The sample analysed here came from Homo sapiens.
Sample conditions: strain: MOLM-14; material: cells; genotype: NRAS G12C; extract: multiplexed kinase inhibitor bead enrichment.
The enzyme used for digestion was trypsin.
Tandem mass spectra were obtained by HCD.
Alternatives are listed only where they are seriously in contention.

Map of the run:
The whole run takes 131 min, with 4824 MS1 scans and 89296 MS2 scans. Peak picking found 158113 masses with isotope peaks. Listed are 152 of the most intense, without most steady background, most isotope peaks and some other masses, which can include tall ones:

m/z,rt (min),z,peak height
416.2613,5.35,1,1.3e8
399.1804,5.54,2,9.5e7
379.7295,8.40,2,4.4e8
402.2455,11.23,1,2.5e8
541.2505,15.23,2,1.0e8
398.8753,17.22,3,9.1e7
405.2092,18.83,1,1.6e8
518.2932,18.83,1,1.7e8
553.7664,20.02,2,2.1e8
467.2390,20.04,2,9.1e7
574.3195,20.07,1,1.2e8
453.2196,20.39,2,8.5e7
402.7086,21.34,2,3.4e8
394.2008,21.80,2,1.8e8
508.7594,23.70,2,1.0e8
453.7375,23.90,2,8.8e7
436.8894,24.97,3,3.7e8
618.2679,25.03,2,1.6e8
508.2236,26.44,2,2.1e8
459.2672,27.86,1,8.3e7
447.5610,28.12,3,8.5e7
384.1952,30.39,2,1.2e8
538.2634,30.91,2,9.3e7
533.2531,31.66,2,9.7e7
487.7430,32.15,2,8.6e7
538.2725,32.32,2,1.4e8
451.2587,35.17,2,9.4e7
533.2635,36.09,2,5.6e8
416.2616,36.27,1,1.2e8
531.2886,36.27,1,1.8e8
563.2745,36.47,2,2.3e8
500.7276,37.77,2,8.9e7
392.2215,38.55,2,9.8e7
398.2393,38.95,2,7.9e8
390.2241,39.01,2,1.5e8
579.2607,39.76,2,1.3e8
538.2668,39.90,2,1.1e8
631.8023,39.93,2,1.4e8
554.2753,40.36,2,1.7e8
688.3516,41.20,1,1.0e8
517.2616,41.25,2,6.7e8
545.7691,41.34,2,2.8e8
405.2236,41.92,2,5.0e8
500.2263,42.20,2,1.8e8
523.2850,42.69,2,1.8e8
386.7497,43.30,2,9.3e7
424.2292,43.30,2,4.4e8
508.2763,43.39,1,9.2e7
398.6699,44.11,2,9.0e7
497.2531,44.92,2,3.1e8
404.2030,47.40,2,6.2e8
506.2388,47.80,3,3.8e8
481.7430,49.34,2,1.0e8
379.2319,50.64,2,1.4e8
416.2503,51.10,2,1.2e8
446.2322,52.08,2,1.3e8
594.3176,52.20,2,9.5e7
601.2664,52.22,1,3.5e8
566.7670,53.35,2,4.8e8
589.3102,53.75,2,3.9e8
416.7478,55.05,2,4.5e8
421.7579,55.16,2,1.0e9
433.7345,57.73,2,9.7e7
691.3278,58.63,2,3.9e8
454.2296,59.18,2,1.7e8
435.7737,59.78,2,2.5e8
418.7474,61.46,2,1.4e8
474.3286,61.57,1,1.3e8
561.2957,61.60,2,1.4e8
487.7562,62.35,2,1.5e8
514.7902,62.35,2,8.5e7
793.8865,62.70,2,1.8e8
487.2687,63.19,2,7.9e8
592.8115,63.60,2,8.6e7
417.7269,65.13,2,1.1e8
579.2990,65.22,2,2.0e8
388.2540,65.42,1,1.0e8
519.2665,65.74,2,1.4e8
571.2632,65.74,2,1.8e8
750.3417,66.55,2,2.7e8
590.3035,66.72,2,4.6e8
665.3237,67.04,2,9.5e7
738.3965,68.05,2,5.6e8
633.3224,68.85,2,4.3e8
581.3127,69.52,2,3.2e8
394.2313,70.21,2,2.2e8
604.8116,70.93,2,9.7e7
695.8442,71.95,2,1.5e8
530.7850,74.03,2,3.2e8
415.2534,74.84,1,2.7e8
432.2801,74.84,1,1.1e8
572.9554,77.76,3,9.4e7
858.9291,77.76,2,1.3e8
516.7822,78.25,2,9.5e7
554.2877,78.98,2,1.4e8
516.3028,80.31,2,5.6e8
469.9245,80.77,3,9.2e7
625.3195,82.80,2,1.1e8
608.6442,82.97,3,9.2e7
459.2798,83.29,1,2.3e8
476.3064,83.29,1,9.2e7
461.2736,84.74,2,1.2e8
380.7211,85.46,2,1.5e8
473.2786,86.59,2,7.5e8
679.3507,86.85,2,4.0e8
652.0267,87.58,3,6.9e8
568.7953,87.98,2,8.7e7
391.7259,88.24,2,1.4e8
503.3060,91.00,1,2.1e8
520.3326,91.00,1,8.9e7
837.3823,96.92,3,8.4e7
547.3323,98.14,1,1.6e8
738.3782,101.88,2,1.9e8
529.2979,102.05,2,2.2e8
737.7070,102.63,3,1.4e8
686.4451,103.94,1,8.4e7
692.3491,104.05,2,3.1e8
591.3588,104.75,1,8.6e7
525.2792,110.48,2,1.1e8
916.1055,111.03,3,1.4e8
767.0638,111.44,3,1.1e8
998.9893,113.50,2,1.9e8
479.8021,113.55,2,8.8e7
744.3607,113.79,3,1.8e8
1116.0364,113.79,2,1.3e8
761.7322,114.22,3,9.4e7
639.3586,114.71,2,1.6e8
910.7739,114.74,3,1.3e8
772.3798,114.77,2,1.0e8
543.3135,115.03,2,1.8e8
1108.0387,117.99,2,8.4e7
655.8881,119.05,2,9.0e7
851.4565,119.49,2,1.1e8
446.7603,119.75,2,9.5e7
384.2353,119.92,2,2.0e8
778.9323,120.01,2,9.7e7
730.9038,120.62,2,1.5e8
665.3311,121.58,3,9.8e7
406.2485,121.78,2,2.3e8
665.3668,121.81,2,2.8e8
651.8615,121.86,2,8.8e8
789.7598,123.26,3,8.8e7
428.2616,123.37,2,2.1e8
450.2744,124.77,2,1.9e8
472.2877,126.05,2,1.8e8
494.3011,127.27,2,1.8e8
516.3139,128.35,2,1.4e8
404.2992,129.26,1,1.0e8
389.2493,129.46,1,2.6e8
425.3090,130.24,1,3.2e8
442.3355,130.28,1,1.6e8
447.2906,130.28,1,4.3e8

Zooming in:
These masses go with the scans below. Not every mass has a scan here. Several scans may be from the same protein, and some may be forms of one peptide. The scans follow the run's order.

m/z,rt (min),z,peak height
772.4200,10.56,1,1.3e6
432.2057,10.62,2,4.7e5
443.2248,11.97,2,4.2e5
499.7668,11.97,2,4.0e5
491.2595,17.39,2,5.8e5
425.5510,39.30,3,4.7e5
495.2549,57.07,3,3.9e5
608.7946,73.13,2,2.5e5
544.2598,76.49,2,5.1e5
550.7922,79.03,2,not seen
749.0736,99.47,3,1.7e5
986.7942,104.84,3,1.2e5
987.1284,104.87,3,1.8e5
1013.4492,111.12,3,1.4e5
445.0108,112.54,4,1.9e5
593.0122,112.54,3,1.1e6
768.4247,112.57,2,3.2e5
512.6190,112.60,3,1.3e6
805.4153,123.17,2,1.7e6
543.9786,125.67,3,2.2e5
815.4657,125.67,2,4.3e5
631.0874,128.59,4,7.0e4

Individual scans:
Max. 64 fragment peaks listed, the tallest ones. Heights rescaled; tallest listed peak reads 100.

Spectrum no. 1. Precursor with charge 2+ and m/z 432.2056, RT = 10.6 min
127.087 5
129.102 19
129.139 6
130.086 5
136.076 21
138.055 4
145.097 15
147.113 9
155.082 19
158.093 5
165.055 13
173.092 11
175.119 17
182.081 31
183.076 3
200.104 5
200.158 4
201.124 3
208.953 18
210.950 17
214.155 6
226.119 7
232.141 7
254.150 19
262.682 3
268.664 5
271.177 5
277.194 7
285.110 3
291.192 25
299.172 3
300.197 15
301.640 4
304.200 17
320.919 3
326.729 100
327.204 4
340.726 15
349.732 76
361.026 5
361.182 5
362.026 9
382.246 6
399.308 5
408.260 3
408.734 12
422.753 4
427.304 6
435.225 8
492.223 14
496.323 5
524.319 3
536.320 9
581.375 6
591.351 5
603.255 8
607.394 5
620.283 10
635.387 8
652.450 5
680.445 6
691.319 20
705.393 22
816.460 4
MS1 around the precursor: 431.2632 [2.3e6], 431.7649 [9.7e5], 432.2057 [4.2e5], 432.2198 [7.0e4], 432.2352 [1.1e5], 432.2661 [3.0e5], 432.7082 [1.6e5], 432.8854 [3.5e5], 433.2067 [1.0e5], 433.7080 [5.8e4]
Likeliest peptide: ATAQMEGR
Posterior probability: 99%
Next best: none found
Source protein: Microtubule-associated serine/threonine-protein kinase 3 (MAST3, O60307)
Fragment assignments: 691.319: y6, 155.082: b2-H2O, 175.119: y1, 145.097: a2, 492.223: y4, 173.092: b2, 620.283: y5, 603.255: y5-NH3, 226.119: b3-H2O, 232.141: y2, 361.182: y3, 158.093: y1-NH3, 301.640: y5-H2O^2+

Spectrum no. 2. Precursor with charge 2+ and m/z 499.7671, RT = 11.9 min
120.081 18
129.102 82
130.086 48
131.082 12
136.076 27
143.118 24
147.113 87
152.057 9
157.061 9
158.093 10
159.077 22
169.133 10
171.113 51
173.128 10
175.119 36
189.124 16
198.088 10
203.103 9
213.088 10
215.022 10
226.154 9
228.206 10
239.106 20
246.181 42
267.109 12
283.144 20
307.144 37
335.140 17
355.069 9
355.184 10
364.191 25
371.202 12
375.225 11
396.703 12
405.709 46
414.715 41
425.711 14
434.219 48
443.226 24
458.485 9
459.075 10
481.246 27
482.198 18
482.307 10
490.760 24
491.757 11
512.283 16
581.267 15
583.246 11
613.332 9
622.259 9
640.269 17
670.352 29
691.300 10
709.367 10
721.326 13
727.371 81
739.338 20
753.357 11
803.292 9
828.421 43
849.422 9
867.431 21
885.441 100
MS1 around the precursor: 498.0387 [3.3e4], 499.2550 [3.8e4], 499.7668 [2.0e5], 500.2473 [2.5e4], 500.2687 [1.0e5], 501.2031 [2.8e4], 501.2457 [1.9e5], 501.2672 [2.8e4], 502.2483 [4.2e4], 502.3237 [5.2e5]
Likeliest peptide: LGTGGTHEVK
Posterior probability: 99%
Next best: none found
Source protein: Microtubule-associated serine/threonine-protein kinase 3 (MAST3, O60307)
Fragment assignments: 885.441: y9, 147.113: y1, 129.102: y1-H2O, 727.371: y7, 171.113: b2, 434.219: y9-H2O^2+, 130.086: y1-NH3, 405.709: y8-H2O^2+, 828.421: y8, 246.181: y2, 414.715: y8^2+, 670.352: y6, 364.191: y7^2+, 143.118: a2, 443.226: y9^2+, 490.760: precursor-H2O^2+, 159.077: internal GT, 867.431: y9-H2O, 512.283: y4, 131.082: internal GT-CO, 267.109: internal HE, 753.357: b8, 375.225: y3, 709.367: y7-H2O, 355.184: y7-H2O^2+, 613.332: y5

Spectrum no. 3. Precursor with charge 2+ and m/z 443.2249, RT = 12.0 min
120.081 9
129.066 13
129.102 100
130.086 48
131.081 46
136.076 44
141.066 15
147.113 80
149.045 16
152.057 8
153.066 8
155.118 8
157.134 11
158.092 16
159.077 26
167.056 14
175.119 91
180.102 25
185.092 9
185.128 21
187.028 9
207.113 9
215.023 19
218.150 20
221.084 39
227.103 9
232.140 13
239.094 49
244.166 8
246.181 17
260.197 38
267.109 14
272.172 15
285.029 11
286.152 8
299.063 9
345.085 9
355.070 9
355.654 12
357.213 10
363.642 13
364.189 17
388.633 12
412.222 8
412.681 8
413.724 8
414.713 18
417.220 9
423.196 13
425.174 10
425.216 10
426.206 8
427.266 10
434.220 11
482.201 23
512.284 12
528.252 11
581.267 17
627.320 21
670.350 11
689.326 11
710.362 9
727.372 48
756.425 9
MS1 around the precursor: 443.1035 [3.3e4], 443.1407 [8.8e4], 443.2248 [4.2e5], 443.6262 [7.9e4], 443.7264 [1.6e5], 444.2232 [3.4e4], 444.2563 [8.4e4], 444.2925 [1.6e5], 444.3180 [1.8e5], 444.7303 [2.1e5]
Compared with scan 2, the neutral mass is about 113.08 Da lighter. The two peak together, so the shorter may have broken off the longer in the ion source. The peaks in common include scan 2's y1, y2, y4, y6, y7, y7^2+ and y8^2+.
Likeliest peptide: GTGGTHEVK
Posterior probability: 99%
Next best: none found
Source protein: Microtubule-associated serine/threonine-protein kinase 3 (MAST3, O60307)
Fragment assignments: 129.102: y1-H2O, 147.113: y1, 727.372: y7, 130.086: y1-NH3, 131.081: a2, 159.077: b2, 414.713: y8^2+, 246.181: y2, 364.189: y7^2+, 141.066: b2-H2O, 512.284: y4, 434.220: precursor-H2O^2+, 670.350: y6, 425.174: internal GTHE, 357.213: y3-H2O

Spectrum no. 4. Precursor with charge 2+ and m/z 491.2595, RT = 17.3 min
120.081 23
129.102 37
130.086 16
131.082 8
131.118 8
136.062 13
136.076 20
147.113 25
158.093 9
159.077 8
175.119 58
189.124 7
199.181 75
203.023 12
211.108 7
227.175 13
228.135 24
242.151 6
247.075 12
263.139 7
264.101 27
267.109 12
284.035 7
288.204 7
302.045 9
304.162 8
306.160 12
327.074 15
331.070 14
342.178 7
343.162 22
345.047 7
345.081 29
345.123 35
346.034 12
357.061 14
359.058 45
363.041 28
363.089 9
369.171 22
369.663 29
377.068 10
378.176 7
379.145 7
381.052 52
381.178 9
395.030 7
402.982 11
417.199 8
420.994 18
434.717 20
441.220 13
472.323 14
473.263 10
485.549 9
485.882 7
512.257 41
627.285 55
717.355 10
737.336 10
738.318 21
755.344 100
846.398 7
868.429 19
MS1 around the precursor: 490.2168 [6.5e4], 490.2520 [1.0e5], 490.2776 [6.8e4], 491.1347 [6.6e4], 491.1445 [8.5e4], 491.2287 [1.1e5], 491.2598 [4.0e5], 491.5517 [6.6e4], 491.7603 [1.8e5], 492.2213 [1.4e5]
Likeliest peptide: LLQDAHER
Posterior probability: 99%
Next best: none found
Source protein: Microtubule-associated serine/threonine-protein kinase 3 (MAST3, O60307) (or a close relative)
Fragment assignments: 755.344: y6, 199.181: a2, 175.119: y1, 627.285: y5, 512.257: y4, 369.663: y6-NH3^2+, 369.171: y6-H2O^2+, 738.318: y6-NH3, 434.717: y7^2+, 868.429: y7, 441.220: y3, 227.175: b2, 267.109: internal HE, 737.336: y6-H2O, 158.093: y1-NH3, 304.162: y2, 378.176: y6^2+, 242.151: internal LQ

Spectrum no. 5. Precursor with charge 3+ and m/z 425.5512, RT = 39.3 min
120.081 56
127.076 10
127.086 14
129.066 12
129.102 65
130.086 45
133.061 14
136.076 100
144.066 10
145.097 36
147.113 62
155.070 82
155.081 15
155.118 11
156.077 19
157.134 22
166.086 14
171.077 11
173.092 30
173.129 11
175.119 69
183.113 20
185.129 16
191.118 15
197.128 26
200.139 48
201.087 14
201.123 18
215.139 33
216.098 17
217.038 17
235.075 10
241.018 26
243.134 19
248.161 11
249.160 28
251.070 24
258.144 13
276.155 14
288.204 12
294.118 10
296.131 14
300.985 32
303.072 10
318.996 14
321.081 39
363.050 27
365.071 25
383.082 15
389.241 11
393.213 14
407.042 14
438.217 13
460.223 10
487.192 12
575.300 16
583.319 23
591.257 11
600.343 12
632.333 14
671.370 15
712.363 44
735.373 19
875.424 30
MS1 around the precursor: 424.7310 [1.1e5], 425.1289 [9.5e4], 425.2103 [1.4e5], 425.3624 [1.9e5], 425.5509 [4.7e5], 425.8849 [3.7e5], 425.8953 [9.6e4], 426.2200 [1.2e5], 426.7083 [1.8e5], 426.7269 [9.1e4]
Likeliest peptide: ATNLYEGHIEK
Posterior probability: 99%
Next best: none found
Source protein: Microtubule-associated serine/threonine-protein kinase 3 (MAST3, O60307)
Fragment assignments: 136.076: Y immonium, 129.102: y1-H2O, 147.113: y1, 130.086: y1-NH3, 712.363: y6, 145.097: a2, 173.092: b2, 875.424: y7, 583.319: y5, 155.081: b2-H2O, 276.155: y2, 438.217: y7^2+, 258.144: y2-H2O, 487.192: internal YEGH, 389.241: y3

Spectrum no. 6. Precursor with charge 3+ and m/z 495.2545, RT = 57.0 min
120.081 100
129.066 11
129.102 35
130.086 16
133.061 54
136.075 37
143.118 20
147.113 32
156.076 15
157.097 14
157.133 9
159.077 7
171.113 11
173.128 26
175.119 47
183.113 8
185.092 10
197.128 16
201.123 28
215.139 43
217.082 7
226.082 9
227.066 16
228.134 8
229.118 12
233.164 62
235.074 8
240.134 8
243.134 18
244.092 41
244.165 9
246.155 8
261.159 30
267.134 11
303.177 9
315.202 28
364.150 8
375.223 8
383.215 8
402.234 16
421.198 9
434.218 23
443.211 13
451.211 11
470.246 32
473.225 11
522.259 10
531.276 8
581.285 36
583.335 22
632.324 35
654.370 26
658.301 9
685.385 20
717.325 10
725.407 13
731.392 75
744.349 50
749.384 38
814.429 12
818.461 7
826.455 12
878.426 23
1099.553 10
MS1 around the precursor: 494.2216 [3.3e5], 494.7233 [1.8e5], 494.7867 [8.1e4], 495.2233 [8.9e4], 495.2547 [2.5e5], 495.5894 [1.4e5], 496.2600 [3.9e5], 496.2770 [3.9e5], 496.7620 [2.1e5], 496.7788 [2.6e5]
Likeliest peptide: PSSLSADTAALSHAR
Posterior probability: 99%
Next best: none found
Source protein: Microtubule-associated serine/threonine-protein kinase 3 (MAST3, O60307)
Fragment assignments: 175.119: y1, 470.246: y4, 654.370: y6, 583.335: y5, 157.097: a2, 725.407: y7, 826.455: y8, 1099.553: y11, 185.092: b2, 658.301: b7, 383.215: y3, 246.155: y2

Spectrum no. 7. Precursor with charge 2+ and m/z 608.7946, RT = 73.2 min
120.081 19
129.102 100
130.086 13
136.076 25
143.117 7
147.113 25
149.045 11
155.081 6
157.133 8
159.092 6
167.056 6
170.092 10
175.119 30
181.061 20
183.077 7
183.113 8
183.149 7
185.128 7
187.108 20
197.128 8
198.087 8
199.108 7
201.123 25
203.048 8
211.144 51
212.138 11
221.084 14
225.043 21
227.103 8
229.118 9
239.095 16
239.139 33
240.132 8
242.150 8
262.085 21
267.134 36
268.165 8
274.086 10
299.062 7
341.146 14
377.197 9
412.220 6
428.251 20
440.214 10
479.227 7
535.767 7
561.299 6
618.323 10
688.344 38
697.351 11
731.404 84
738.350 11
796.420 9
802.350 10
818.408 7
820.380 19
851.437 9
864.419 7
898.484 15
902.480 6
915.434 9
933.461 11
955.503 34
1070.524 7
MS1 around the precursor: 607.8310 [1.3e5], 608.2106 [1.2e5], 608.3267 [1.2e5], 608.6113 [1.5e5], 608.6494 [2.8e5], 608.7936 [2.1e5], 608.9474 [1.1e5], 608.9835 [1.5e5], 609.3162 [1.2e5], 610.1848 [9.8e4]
Likeliest peptide: NM[Oxidation]GPLPVDMAR
Posterior probability: 90%
Next best: none found
Source protein: Microtubule-associated serine/threonine-protein kinase 3 (MAST3, O60307) (or a close relative)
Fragment assignments: 688.344: y6, 955.503: y9, 175.119: y1, 262.085: b2, 898.484: y8, 377.197: y3, 198.087: b2-CH4SO
Probably mixed in: DLKPENVLLDAHM[Oxidation]NAK (3+, m/z 608.65): 147.113: y1, 229.118: b2, 479.227: y4, 697.351: b6, 796.420: b7, 802.350: y7, 915.434: y8

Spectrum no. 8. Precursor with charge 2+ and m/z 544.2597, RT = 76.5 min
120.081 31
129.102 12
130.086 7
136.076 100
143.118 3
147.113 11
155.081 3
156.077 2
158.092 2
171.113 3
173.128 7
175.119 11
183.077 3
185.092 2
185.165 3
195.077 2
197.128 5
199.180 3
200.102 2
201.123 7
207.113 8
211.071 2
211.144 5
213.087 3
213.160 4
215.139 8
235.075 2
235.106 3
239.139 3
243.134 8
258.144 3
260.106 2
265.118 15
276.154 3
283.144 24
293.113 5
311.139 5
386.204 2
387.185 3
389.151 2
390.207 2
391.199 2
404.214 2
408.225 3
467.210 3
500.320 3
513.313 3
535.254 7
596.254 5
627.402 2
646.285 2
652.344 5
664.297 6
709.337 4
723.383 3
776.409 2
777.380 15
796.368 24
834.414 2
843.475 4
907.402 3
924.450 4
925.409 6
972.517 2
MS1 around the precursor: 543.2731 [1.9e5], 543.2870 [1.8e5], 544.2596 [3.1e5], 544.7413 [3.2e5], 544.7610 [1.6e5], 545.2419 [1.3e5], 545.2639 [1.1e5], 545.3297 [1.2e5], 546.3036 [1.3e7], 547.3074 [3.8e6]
Likeliest peptide: YFLEMQEK
Posterior probability: 99%
Next best: none found
Source protein: Microtubule-associated serine/threonine-protein kinase 3 (MAST3, O60307)
Fragment assignments: 136.076: Y immonium, 120.081: F immonium, 283.144: a2, 777.380: y6, 129.102: y1-H2O, 147.113: y1, 215.139: internal LE-CO, 243.134: internal LE, 535.254: y4, 130.086: y1-NH3, 664.297: y5, 311.139: b2, 924.450: y7, 258.144: y2-H2O, 387.185: y3-NH3, 276.154: y2, 389.151: internal EMQ, 260.106: internal MQ, 404.214: y3, 646.285: y5-H2O, 386.204: y3-H2O

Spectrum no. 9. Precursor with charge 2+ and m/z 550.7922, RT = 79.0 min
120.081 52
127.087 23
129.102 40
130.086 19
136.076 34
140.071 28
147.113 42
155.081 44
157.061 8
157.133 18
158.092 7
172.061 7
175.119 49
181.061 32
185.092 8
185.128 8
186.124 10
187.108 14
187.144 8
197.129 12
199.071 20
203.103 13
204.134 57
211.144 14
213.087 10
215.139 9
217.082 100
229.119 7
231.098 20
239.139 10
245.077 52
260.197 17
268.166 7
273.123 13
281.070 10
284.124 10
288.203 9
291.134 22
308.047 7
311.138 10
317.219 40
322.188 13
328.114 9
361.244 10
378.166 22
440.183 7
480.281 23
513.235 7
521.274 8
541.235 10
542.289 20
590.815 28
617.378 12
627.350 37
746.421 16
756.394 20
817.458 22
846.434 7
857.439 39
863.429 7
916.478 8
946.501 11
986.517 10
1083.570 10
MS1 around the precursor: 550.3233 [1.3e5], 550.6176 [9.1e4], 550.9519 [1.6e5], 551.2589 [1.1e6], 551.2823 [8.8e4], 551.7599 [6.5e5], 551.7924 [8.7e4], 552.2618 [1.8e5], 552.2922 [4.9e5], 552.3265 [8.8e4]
Likeliest peptide: GPEAELVVMR
Posterior probability: 99%
Next best: none found
Source protein: Microtubule-associated serine/threonine-protein kinase 3 (MAST3, O60307)
Fragment assignments: 175.119: y1, 155.081: b2, 127.087: a2, 817.458: y7, 746.421: y6, 617.378: y5, 946.501: y8, 284.124: b3, 158.092: y1-NH3
Probably mixed in: DETEFYLGK (2+, m/z 551.26): 147.113: y1, 204.134: y2, 245.077: b2, 317.219: y3, 480.281: y4, 627.350: y5, 756.394: y6, 857.439: y7

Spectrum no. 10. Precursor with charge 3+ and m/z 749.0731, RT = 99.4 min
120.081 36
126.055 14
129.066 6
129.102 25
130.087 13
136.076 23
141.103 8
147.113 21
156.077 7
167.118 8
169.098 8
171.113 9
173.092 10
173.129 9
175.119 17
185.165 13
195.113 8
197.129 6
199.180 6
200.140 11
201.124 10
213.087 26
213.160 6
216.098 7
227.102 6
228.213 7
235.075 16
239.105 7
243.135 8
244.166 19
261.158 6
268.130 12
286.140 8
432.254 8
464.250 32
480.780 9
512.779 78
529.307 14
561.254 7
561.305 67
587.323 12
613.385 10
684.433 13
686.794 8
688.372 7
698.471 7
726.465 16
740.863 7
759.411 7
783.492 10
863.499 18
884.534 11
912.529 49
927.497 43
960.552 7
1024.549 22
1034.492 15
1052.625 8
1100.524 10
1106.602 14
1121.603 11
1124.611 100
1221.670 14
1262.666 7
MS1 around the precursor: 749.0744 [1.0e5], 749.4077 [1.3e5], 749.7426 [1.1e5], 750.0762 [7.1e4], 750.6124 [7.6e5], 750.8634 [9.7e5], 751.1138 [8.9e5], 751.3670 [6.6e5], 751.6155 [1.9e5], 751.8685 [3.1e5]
Likeliest peptide: RPVFILGEPDPPPAATPVM[Oxidation]PK
Posterior probability: 98%
Next best: none found
Source protein: Microtubule-associated serine/threonine-protein kinase 3 (MAST3, O60307)
Fragment assignments: 1124.611: b10, 512.779: y10^2+, 561.305: y11^2+, 912.529: b8, 927.497: y9, 120.081: F immonium, 464.250: y9^2+, 213.087: internal PD, 129.102: y1-H2O, 1024.549: y10, 147.113: y1, 244.166: y2, 863.499: y9-CH4SO, 726.465: b6, 529.307: y11-CH4SO^2+, 1106.602: b10-H2O, 1221.670: b11, 130.087: y1-NH3, 587.323: y5, 1121.603: y11, 884.534: a8, 173.092: internal AT, 613.385: b5, 783.492: b7, 480.780: y10-CH4SO^2+, 171.113: internal LG, 195.113: internal PP, 169.098: internal PA, 141.103: internal PA-CO, 167.118: internal PP-CO, 432.254: y9-CH4SO^2+, 960.552: y10-CH4SO, 698.471: a6, 688.372: y6, 759.411: y7, 261.158: internal FI, 227.102: internal EP, 197.129: internal PV

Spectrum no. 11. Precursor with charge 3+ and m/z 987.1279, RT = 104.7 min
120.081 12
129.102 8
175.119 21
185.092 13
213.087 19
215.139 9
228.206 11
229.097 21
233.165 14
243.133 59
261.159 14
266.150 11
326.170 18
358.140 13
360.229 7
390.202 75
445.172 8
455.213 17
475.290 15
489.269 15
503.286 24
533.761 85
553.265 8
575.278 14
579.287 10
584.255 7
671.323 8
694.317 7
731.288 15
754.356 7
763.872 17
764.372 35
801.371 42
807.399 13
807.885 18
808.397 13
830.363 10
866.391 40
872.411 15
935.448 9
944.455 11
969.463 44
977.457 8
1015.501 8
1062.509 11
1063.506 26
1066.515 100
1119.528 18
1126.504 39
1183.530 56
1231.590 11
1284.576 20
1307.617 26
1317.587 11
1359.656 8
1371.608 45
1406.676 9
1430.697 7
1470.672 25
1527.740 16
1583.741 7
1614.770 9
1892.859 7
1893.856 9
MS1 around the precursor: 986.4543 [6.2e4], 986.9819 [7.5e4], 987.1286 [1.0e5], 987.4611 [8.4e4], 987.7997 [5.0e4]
Likeliest peptide: DPLEEM[Oxidation]VPLSHLEEEQPPAPESPESR isolated at M+1
Posterior probability: 99%
Next best: none found
Source protein: Microtubule-associated serine/threonine-protein kinase 3 (MAST3, O60307)
Fragment assignments: 1066.515: y10, 533.761: y10^2+, 243.133: internal LE, 969.463: y9, 801.371: y7, 175.119: y1, 213.087: b2, 326.170: b3, 455.213: b4, 731.288: b6, 872.411: y8, 575.278: y5, 185.092: a2, 266.150: internal PPA, 830.363: b7, 1893.856: b16 M+1, 215.139: internal LE-CO, 1359.656: b12-H2O, 1892.859: b16, 584.255: b5

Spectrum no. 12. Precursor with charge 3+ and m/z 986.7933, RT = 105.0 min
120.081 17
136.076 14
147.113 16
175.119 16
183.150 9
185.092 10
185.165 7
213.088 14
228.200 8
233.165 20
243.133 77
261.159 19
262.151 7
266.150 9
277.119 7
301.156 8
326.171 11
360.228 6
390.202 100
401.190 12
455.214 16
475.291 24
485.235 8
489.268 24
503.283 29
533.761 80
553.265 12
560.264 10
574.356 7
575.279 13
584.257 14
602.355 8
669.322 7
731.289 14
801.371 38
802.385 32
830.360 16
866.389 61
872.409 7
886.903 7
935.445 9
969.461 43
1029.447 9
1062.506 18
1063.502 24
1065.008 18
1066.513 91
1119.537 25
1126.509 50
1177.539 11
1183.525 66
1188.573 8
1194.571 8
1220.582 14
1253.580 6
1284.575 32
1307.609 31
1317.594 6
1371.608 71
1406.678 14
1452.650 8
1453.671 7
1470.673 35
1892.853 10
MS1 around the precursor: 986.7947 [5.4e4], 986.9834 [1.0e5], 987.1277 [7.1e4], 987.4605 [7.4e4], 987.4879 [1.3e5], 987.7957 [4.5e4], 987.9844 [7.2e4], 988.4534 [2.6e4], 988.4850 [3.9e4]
Likeliest peptide: DPLEEM[Oxidation]VPLSHLEEEQPPAPESPESR
Posterior probability: 99%
Next best: none found
Source protein: Microtubule-associated serine/threonine-protein kinase 3 (MAST3, O60307)
Fragment assignments: 1066.513: y10, 533.761: y10^2+, 969.461: y9, 801.371: y7, 1065.008: y19^2+, 830.360: b7, 455.214: b4, 175.119: y1, 731.289: b6, 213.088: b2, 584.257: b5, 575.279: y5, 401.190: y7^2+, 1177.539: y11-NH3, 326.171: b3, 185.092: a2, 1892.853: b16, 266.150: internal PPA, 1194.571: y11, 485.235: y9^2+, 1452.650: y13, 872.409: y8, 262.151: y2
Probably mixed in: LEFIVSTGPYPSESAM[Oxidation]TK (2+, m/z 986.99): 147.113: y1, 243.133: b2, 390.202: b3, 503.283: b4, 553.265: y5, 602.355: b5, 866.389: y8, 1126.509: y10, 1183.525: y11, 1284.575: y12, 1371.608: y13, 1470.673: y14

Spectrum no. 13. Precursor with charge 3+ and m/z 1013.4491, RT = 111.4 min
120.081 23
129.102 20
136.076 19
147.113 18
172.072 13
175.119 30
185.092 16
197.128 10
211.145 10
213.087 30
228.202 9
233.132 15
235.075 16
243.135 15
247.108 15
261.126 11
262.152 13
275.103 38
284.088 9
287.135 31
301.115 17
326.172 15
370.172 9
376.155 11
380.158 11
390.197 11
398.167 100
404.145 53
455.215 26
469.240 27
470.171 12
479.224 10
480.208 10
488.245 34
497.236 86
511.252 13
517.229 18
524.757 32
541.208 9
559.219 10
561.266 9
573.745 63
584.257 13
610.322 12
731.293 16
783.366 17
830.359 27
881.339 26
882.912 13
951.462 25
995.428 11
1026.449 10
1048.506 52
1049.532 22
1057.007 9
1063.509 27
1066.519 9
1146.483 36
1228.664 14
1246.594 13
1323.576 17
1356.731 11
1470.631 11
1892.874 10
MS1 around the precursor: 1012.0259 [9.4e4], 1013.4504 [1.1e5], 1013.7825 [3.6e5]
Relative to scan 12, the neutral mass is about 79.97 Da heavier. Recurring here: that scan's b3, b4, b5, b6, b7, b16, y1 and y2. Moved by the same mass, divided by the ion's charge: scan 12's y7 to 881.339, y10 to 1146.483, y10^2+ to 573.745.
Likeliest peptide: DPLEEM[Oxidation]VPLSHLEEEQPPAPES[Phospho]PESR
Posterior probability: 95%
Next best: none found
Source protein: Microtubule-associated serine/threonine-protein kinase 3 (MAST3, O60307)
Fragment assignments: 573.745: y10^2+, 1048.506: y10-H3PO4, 1146.483: y10, 488.245: y4, 524.757: y10-H3PO4^2+, 175.119: y1, 213.087: b2, 830.359: b7, 881.339: y7, 455.215: b4, 951.462: y9-H3PO4, 783.366: y7-H3PO4, 185.092: a2, 731.293: b6, 326.172: b3, 584.257: b5, 262.152: y2, 882.912: b15^2+, 376.155: internal EM[Oxidation]V, 1892.874: b16

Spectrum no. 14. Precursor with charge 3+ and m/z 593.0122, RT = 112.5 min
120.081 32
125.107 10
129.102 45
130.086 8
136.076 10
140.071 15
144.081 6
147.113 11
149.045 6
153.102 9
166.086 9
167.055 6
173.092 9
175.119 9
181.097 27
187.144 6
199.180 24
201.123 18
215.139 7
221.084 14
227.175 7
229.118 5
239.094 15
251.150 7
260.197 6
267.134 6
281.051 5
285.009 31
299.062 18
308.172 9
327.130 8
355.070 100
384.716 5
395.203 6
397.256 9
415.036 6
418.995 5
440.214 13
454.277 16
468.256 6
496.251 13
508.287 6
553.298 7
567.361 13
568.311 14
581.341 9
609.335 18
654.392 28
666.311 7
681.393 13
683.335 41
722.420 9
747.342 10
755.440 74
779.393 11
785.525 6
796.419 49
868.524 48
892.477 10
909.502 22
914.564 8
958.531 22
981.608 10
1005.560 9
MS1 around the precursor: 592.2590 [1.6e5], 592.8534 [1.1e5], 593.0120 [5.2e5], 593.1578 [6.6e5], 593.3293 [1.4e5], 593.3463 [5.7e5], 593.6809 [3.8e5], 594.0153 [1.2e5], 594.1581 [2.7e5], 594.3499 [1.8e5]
Likeliest peptide: DLKPDNLLITSLGHIK
Posterior probability: 99%
Next best: none found
Source protein: Microtubule-associated serine/threonine-protein kinase 3 (MAST3, O60307)
Fragment assignments: 755.440: y7, 796.419: b7, 868.524: y8, 129.102: y1-H2O, 683.335: b6, 654.392: y6, 909.502: b8, 201.123: a2, 454.277: y4, 567.361: y5, 440.214: internal PDNL, 147.113: y1, 779.393: b7-NH3, 892.477: b8-NH3, 981.608: y9, 1005.560: b9-NH3, 308.172: internal LGH, 397.256: y3, 327.130: internal PDN, 130.086: y1-NH3, 553.298: internal PDNLL, 666.311: b6-NH3, 260.197: y2, 395.203: internal SLGH, 229.118: b2

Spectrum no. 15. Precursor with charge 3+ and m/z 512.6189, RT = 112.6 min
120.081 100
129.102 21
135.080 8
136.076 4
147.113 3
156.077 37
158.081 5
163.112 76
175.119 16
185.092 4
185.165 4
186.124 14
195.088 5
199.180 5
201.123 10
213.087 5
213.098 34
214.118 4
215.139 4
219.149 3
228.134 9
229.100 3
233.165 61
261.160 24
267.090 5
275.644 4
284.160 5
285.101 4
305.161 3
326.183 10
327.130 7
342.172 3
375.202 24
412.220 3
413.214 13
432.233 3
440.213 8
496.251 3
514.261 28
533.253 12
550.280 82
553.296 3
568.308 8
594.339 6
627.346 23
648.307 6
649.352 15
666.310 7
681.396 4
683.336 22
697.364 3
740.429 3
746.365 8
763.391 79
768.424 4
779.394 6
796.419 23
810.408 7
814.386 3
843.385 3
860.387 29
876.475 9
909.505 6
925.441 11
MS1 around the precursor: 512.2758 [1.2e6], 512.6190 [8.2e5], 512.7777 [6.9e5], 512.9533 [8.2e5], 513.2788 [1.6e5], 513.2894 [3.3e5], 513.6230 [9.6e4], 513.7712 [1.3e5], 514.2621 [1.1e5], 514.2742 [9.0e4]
Compared with scan 14, the neutral mass is about 241.18 Da lighter. Shared peaks include that scan's b6, b7 and b8. Shifted by that mass: scan 14's y3 to 156.077 (y1 here), y4 to 213.098 (y2 here), y5 to 326.183 (y3 here), y6 to 413.214 (y4 here), y7 to 514.261 (y5 here).
Likeliest peptide: DLKPDNLLITSLGH
Posterior probability: 99%
Next best: none found
Source protein: Microtubule-associated serine/threonine-protein kinase 3 (MAST3, O60307)
Fragment assignments: 156.077: y1, 213.098: y2, 514.261: y5, 627.346: y6, 796.419: b7, 683.336: b6, 413.214: y4, 326.183: y3, 201.123: a2, 440.213: internal PDNL, 666.310: b6-NH3, 327.130: internal PDN, 909.505: b8, 779.394: b7-NH3, 195.088: y2-H2O, 768.424: precursor^2+, 740.429: y7, 553.296: internal PDNLL, 342.172: b6^2+, 496.251: y5-H2O

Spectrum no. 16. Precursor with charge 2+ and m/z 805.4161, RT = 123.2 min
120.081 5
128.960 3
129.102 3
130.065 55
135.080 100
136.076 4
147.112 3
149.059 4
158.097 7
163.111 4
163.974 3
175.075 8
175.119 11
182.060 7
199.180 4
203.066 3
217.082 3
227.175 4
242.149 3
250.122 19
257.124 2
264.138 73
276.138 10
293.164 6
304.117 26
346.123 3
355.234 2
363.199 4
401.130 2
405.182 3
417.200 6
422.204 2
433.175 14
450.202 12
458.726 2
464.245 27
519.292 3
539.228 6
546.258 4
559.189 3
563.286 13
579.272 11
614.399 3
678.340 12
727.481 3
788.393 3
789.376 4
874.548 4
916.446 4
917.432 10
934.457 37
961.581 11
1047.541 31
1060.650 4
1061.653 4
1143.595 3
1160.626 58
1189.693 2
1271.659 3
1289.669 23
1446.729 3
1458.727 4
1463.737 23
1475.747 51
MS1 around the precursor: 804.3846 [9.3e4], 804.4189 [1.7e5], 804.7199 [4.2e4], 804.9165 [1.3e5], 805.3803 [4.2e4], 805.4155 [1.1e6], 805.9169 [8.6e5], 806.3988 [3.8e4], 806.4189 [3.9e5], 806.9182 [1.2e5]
Likeliest peptide: SDSEEVSFIVQLVR isolated at M+2
Posterior probability: 70%
Next best: none found
Source protein: Microtubule-associated serine/threonine-protein kinase 3 (MAST3, O60307), if the peptide is right
Fragment assignments: 961.581: y8, 175.119: y1, 120.081: F immonium, 1061.653: y9 M+1, 1060.650: y9, 874.548: y7, 614.399: y5, 727.481: y6, 203.066: b2, 1189.693: y10, 401.130: b4-H2O

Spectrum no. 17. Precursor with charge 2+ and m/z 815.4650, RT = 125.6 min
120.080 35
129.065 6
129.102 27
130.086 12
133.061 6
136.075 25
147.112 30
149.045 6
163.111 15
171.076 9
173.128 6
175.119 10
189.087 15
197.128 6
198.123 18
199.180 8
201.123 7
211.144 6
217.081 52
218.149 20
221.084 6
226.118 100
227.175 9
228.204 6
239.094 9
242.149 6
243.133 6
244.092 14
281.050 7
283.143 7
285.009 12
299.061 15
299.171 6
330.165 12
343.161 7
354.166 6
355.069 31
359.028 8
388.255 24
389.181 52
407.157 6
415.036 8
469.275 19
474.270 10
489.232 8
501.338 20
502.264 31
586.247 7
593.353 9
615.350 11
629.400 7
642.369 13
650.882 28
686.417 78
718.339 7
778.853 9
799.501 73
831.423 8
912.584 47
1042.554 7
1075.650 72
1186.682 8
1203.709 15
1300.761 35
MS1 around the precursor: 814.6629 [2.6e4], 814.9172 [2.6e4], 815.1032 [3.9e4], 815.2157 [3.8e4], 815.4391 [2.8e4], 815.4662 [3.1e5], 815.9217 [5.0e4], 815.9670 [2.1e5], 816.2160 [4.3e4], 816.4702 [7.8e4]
Likeliest peptide: TDLPQYIIGQLGLAK
Posterior probability: 99%
Next best: none found
Source protein: Microtubule-associated serine/threonine-protein kinase 3 (MAST3, O60307)
Fragment assignments: 226.118: internal PQ, 686.417: y7, 799.501: y8, 1075.650: y10, 217.081: b2, 389.181: internal PQY, 912.584: y9, 1300.761: y12, 502.264: internal LPQY, 147.112: y1, 650.882: y12^2+, 129.102: y1-H2O, 136.075: Y immonium, 388.255: y4, 501.338: y5, 218.149: y2, 198.123: internal PQ-CO, 189.087: a2, 1203.709: y11, 642.369: y12-NH3^2+, 130.086: y1-NH3, 330.165: b3, 615.350: internal PQYII, 227.175: internal II, 831.423: b7, 1186.682: y11-NH3, 199.180: internal II-CO, 201.123: y2-NH3, 718.339: b6, 629.400: y6, 299.171: internal IGQ, 211.144: internal LP, 242.149: internal QL

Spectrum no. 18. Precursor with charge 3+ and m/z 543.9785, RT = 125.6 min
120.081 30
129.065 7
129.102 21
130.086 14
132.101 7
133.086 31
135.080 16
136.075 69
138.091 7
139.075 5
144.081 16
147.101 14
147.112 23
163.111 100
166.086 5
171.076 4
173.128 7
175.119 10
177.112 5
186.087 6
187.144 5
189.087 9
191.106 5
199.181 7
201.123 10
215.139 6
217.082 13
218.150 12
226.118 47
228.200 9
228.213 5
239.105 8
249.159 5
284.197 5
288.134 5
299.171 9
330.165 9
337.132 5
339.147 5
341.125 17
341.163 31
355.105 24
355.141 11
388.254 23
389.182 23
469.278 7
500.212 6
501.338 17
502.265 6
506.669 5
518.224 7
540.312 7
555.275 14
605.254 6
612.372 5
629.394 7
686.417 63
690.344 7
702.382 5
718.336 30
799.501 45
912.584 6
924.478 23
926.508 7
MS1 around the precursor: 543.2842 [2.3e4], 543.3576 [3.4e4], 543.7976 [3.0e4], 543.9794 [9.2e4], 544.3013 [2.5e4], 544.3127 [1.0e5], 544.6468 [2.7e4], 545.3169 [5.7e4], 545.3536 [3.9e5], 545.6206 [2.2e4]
Same neutral mass as scan 17, at another charge and at about the same time. Shared peaks include that scan's y1, y2, y4, y5, y6, y7, y8 and y9.
Likeliest peptide: TDLPQYIIGQLGLAK
Posterior probability: 99%
Next best: none found
Source protein: Microtubule-associated serine/threonine-protein kinase 3 (MAST3, O60307)
Fragment assignments: 136.075: Y immonium, 686.417: y7, 799.501: y8, 718.336: b6, 388.254: y4, 389.182: internal PQY, 147.112: y1, 129.102: y1-H2O, 501.338: y5, 555.275: b5, 130.086: y1-NH3, 217.082: b2, 218.150: y2, 201.123: y2-NH3, 330.165: b3, 299.171: internal IGQ, 189.087: a2, 629.394: y6, 690.344: a6, 502.265: internal LPQY, 912.584: y9, 284.197: internal IIG, 612.372: y6-NH3

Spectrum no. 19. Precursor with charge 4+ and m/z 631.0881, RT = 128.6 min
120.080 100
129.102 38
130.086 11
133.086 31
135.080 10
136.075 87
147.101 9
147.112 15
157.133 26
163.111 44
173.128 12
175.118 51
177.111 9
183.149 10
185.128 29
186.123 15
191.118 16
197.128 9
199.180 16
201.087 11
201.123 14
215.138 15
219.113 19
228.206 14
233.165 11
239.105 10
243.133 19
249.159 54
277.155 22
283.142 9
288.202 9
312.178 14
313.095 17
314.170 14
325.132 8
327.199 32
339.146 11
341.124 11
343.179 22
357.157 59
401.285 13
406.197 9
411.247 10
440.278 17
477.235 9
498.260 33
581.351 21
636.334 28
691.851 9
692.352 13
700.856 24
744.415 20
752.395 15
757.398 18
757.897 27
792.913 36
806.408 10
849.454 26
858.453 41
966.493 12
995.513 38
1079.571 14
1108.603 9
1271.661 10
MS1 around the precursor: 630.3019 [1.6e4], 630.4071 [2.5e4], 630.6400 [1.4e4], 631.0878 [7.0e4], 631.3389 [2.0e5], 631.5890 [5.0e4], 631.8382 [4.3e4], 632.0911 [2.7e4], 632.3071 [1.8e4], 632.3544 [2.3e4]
Likeliest peptide: LYFAETVLALEYLHNYGIVHR
Posterior probability: 99%
Next best: none found
Source protein: Microtubule-associated serine/threonine-protein kinase 3 (MAST3, O60307) (or a close relative)
Fragment assignments: 120.080: F immonium, 136.075: Y immonium, 249.159: a2, 175.118: y1, 858.453: y7, 995.513: y8, 792.913: y13^2+, 498.260: y8^2+, 185.128: internal LA, 636.334: y10^2+, 757.897: y12^2+ M+1, 157.133: internal LA-CO, 849.454: y14^2+, 700.856: y11^2+, 277.155: b2, 581.351: y5, 744.415: y6, 219.113: internal FA, 243.133: internal LE, 757.398: y12^2+, 191.118: internal FA-CO, 215.138: internal LE-CO, 312.178: y2, 314.170: internal ALE, 201.123: internal TV, 692.352: y11-H2O^2+ M+1, 173.128: internal TV-CO, 201.087: internal AE, 806.408: b7-H2O, 411.247: y3, 1271.661: y10, 691.851: y11-H2O^2+, 1108.603: y9, 477.235: internal ALEY, 406.197: internal LEY

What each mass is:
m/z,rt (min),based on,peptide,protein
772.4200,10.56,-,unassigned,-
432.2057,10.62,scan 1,ATAQMEGR,MAST3
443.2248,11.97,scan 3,GTGGTHEVK,MAST3
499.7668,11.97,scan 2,LGTGGTHEVK,MAST3
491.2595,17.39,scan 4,LLQDAHER,MAST3 (or a close relative)
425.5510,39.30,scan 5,ATNLYEGHIEK,MAST3
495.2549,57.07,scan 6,PSSLSADTAALSHAR,MAST3
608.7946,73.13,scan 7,NM[Oxidation]GPLPVDMAR,MAST3 (or a close relative)
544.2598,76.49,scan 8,YFLEMQEK,MAST3
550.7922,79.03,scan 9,GPEAELVVMR,MAST3
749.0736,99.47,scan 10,RPVFILGEPDPPPAATPVM[Oxidation]PK,MAST3
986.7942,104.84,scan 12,DPLEEM[Oxidation]VPLSHLEEEQPPAPESPESR,MAST3
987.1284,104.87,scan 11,DPLEEM[Oxidation]VPLSHLEEEQPPAPESPESR isolated at M+1,MAST3
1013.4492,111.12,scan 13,DPLEEM[Oxidation]VPLSHLEEEQPPAPES[Phospho]PESR,MAST3
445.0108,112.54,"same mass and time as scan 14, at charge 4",DLKPDNLLITSLGHIK,MAST3
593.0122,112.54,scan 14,DLKPDNLLITSLGHIK,MAST3
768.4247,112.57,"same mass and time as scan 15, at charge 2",DLKPDNLLITSLGH,MAST3
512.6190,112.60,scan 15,DLKPDNLLITSLGH,MAST3
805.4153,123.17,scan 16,SDSEEVSFIVQLVR isolated at M+2 (uncertain),"MAST3, if the peptide is right"
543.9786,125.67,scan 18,TDLPQYIIGQLGLAK,MAST3
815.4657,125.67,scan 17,TDLPQYIIGQLGLAK,MAST3
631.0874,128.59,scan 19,LYFAETVLALEYLHNYGIVHR,MAST3 (or a close relative)

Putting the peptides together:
- Scans 1, 2, 3, 4, 5, 6, 7, 8, 9, 10, 11, 12, 13, 14, 15, 17, 18 and 19: 15 peptides of Microtubule-associated serine/threonine-protein kinase 3 (MAST3, O60307). These scans cover residues 183-190, 238-245, 249-256, 312-352, 458-505, 520-530, 626-635, 807-842 and 1243-1252 of its 1309 residues. 3 of the peptides could also come from a close relative. Scan 16 may belong here too.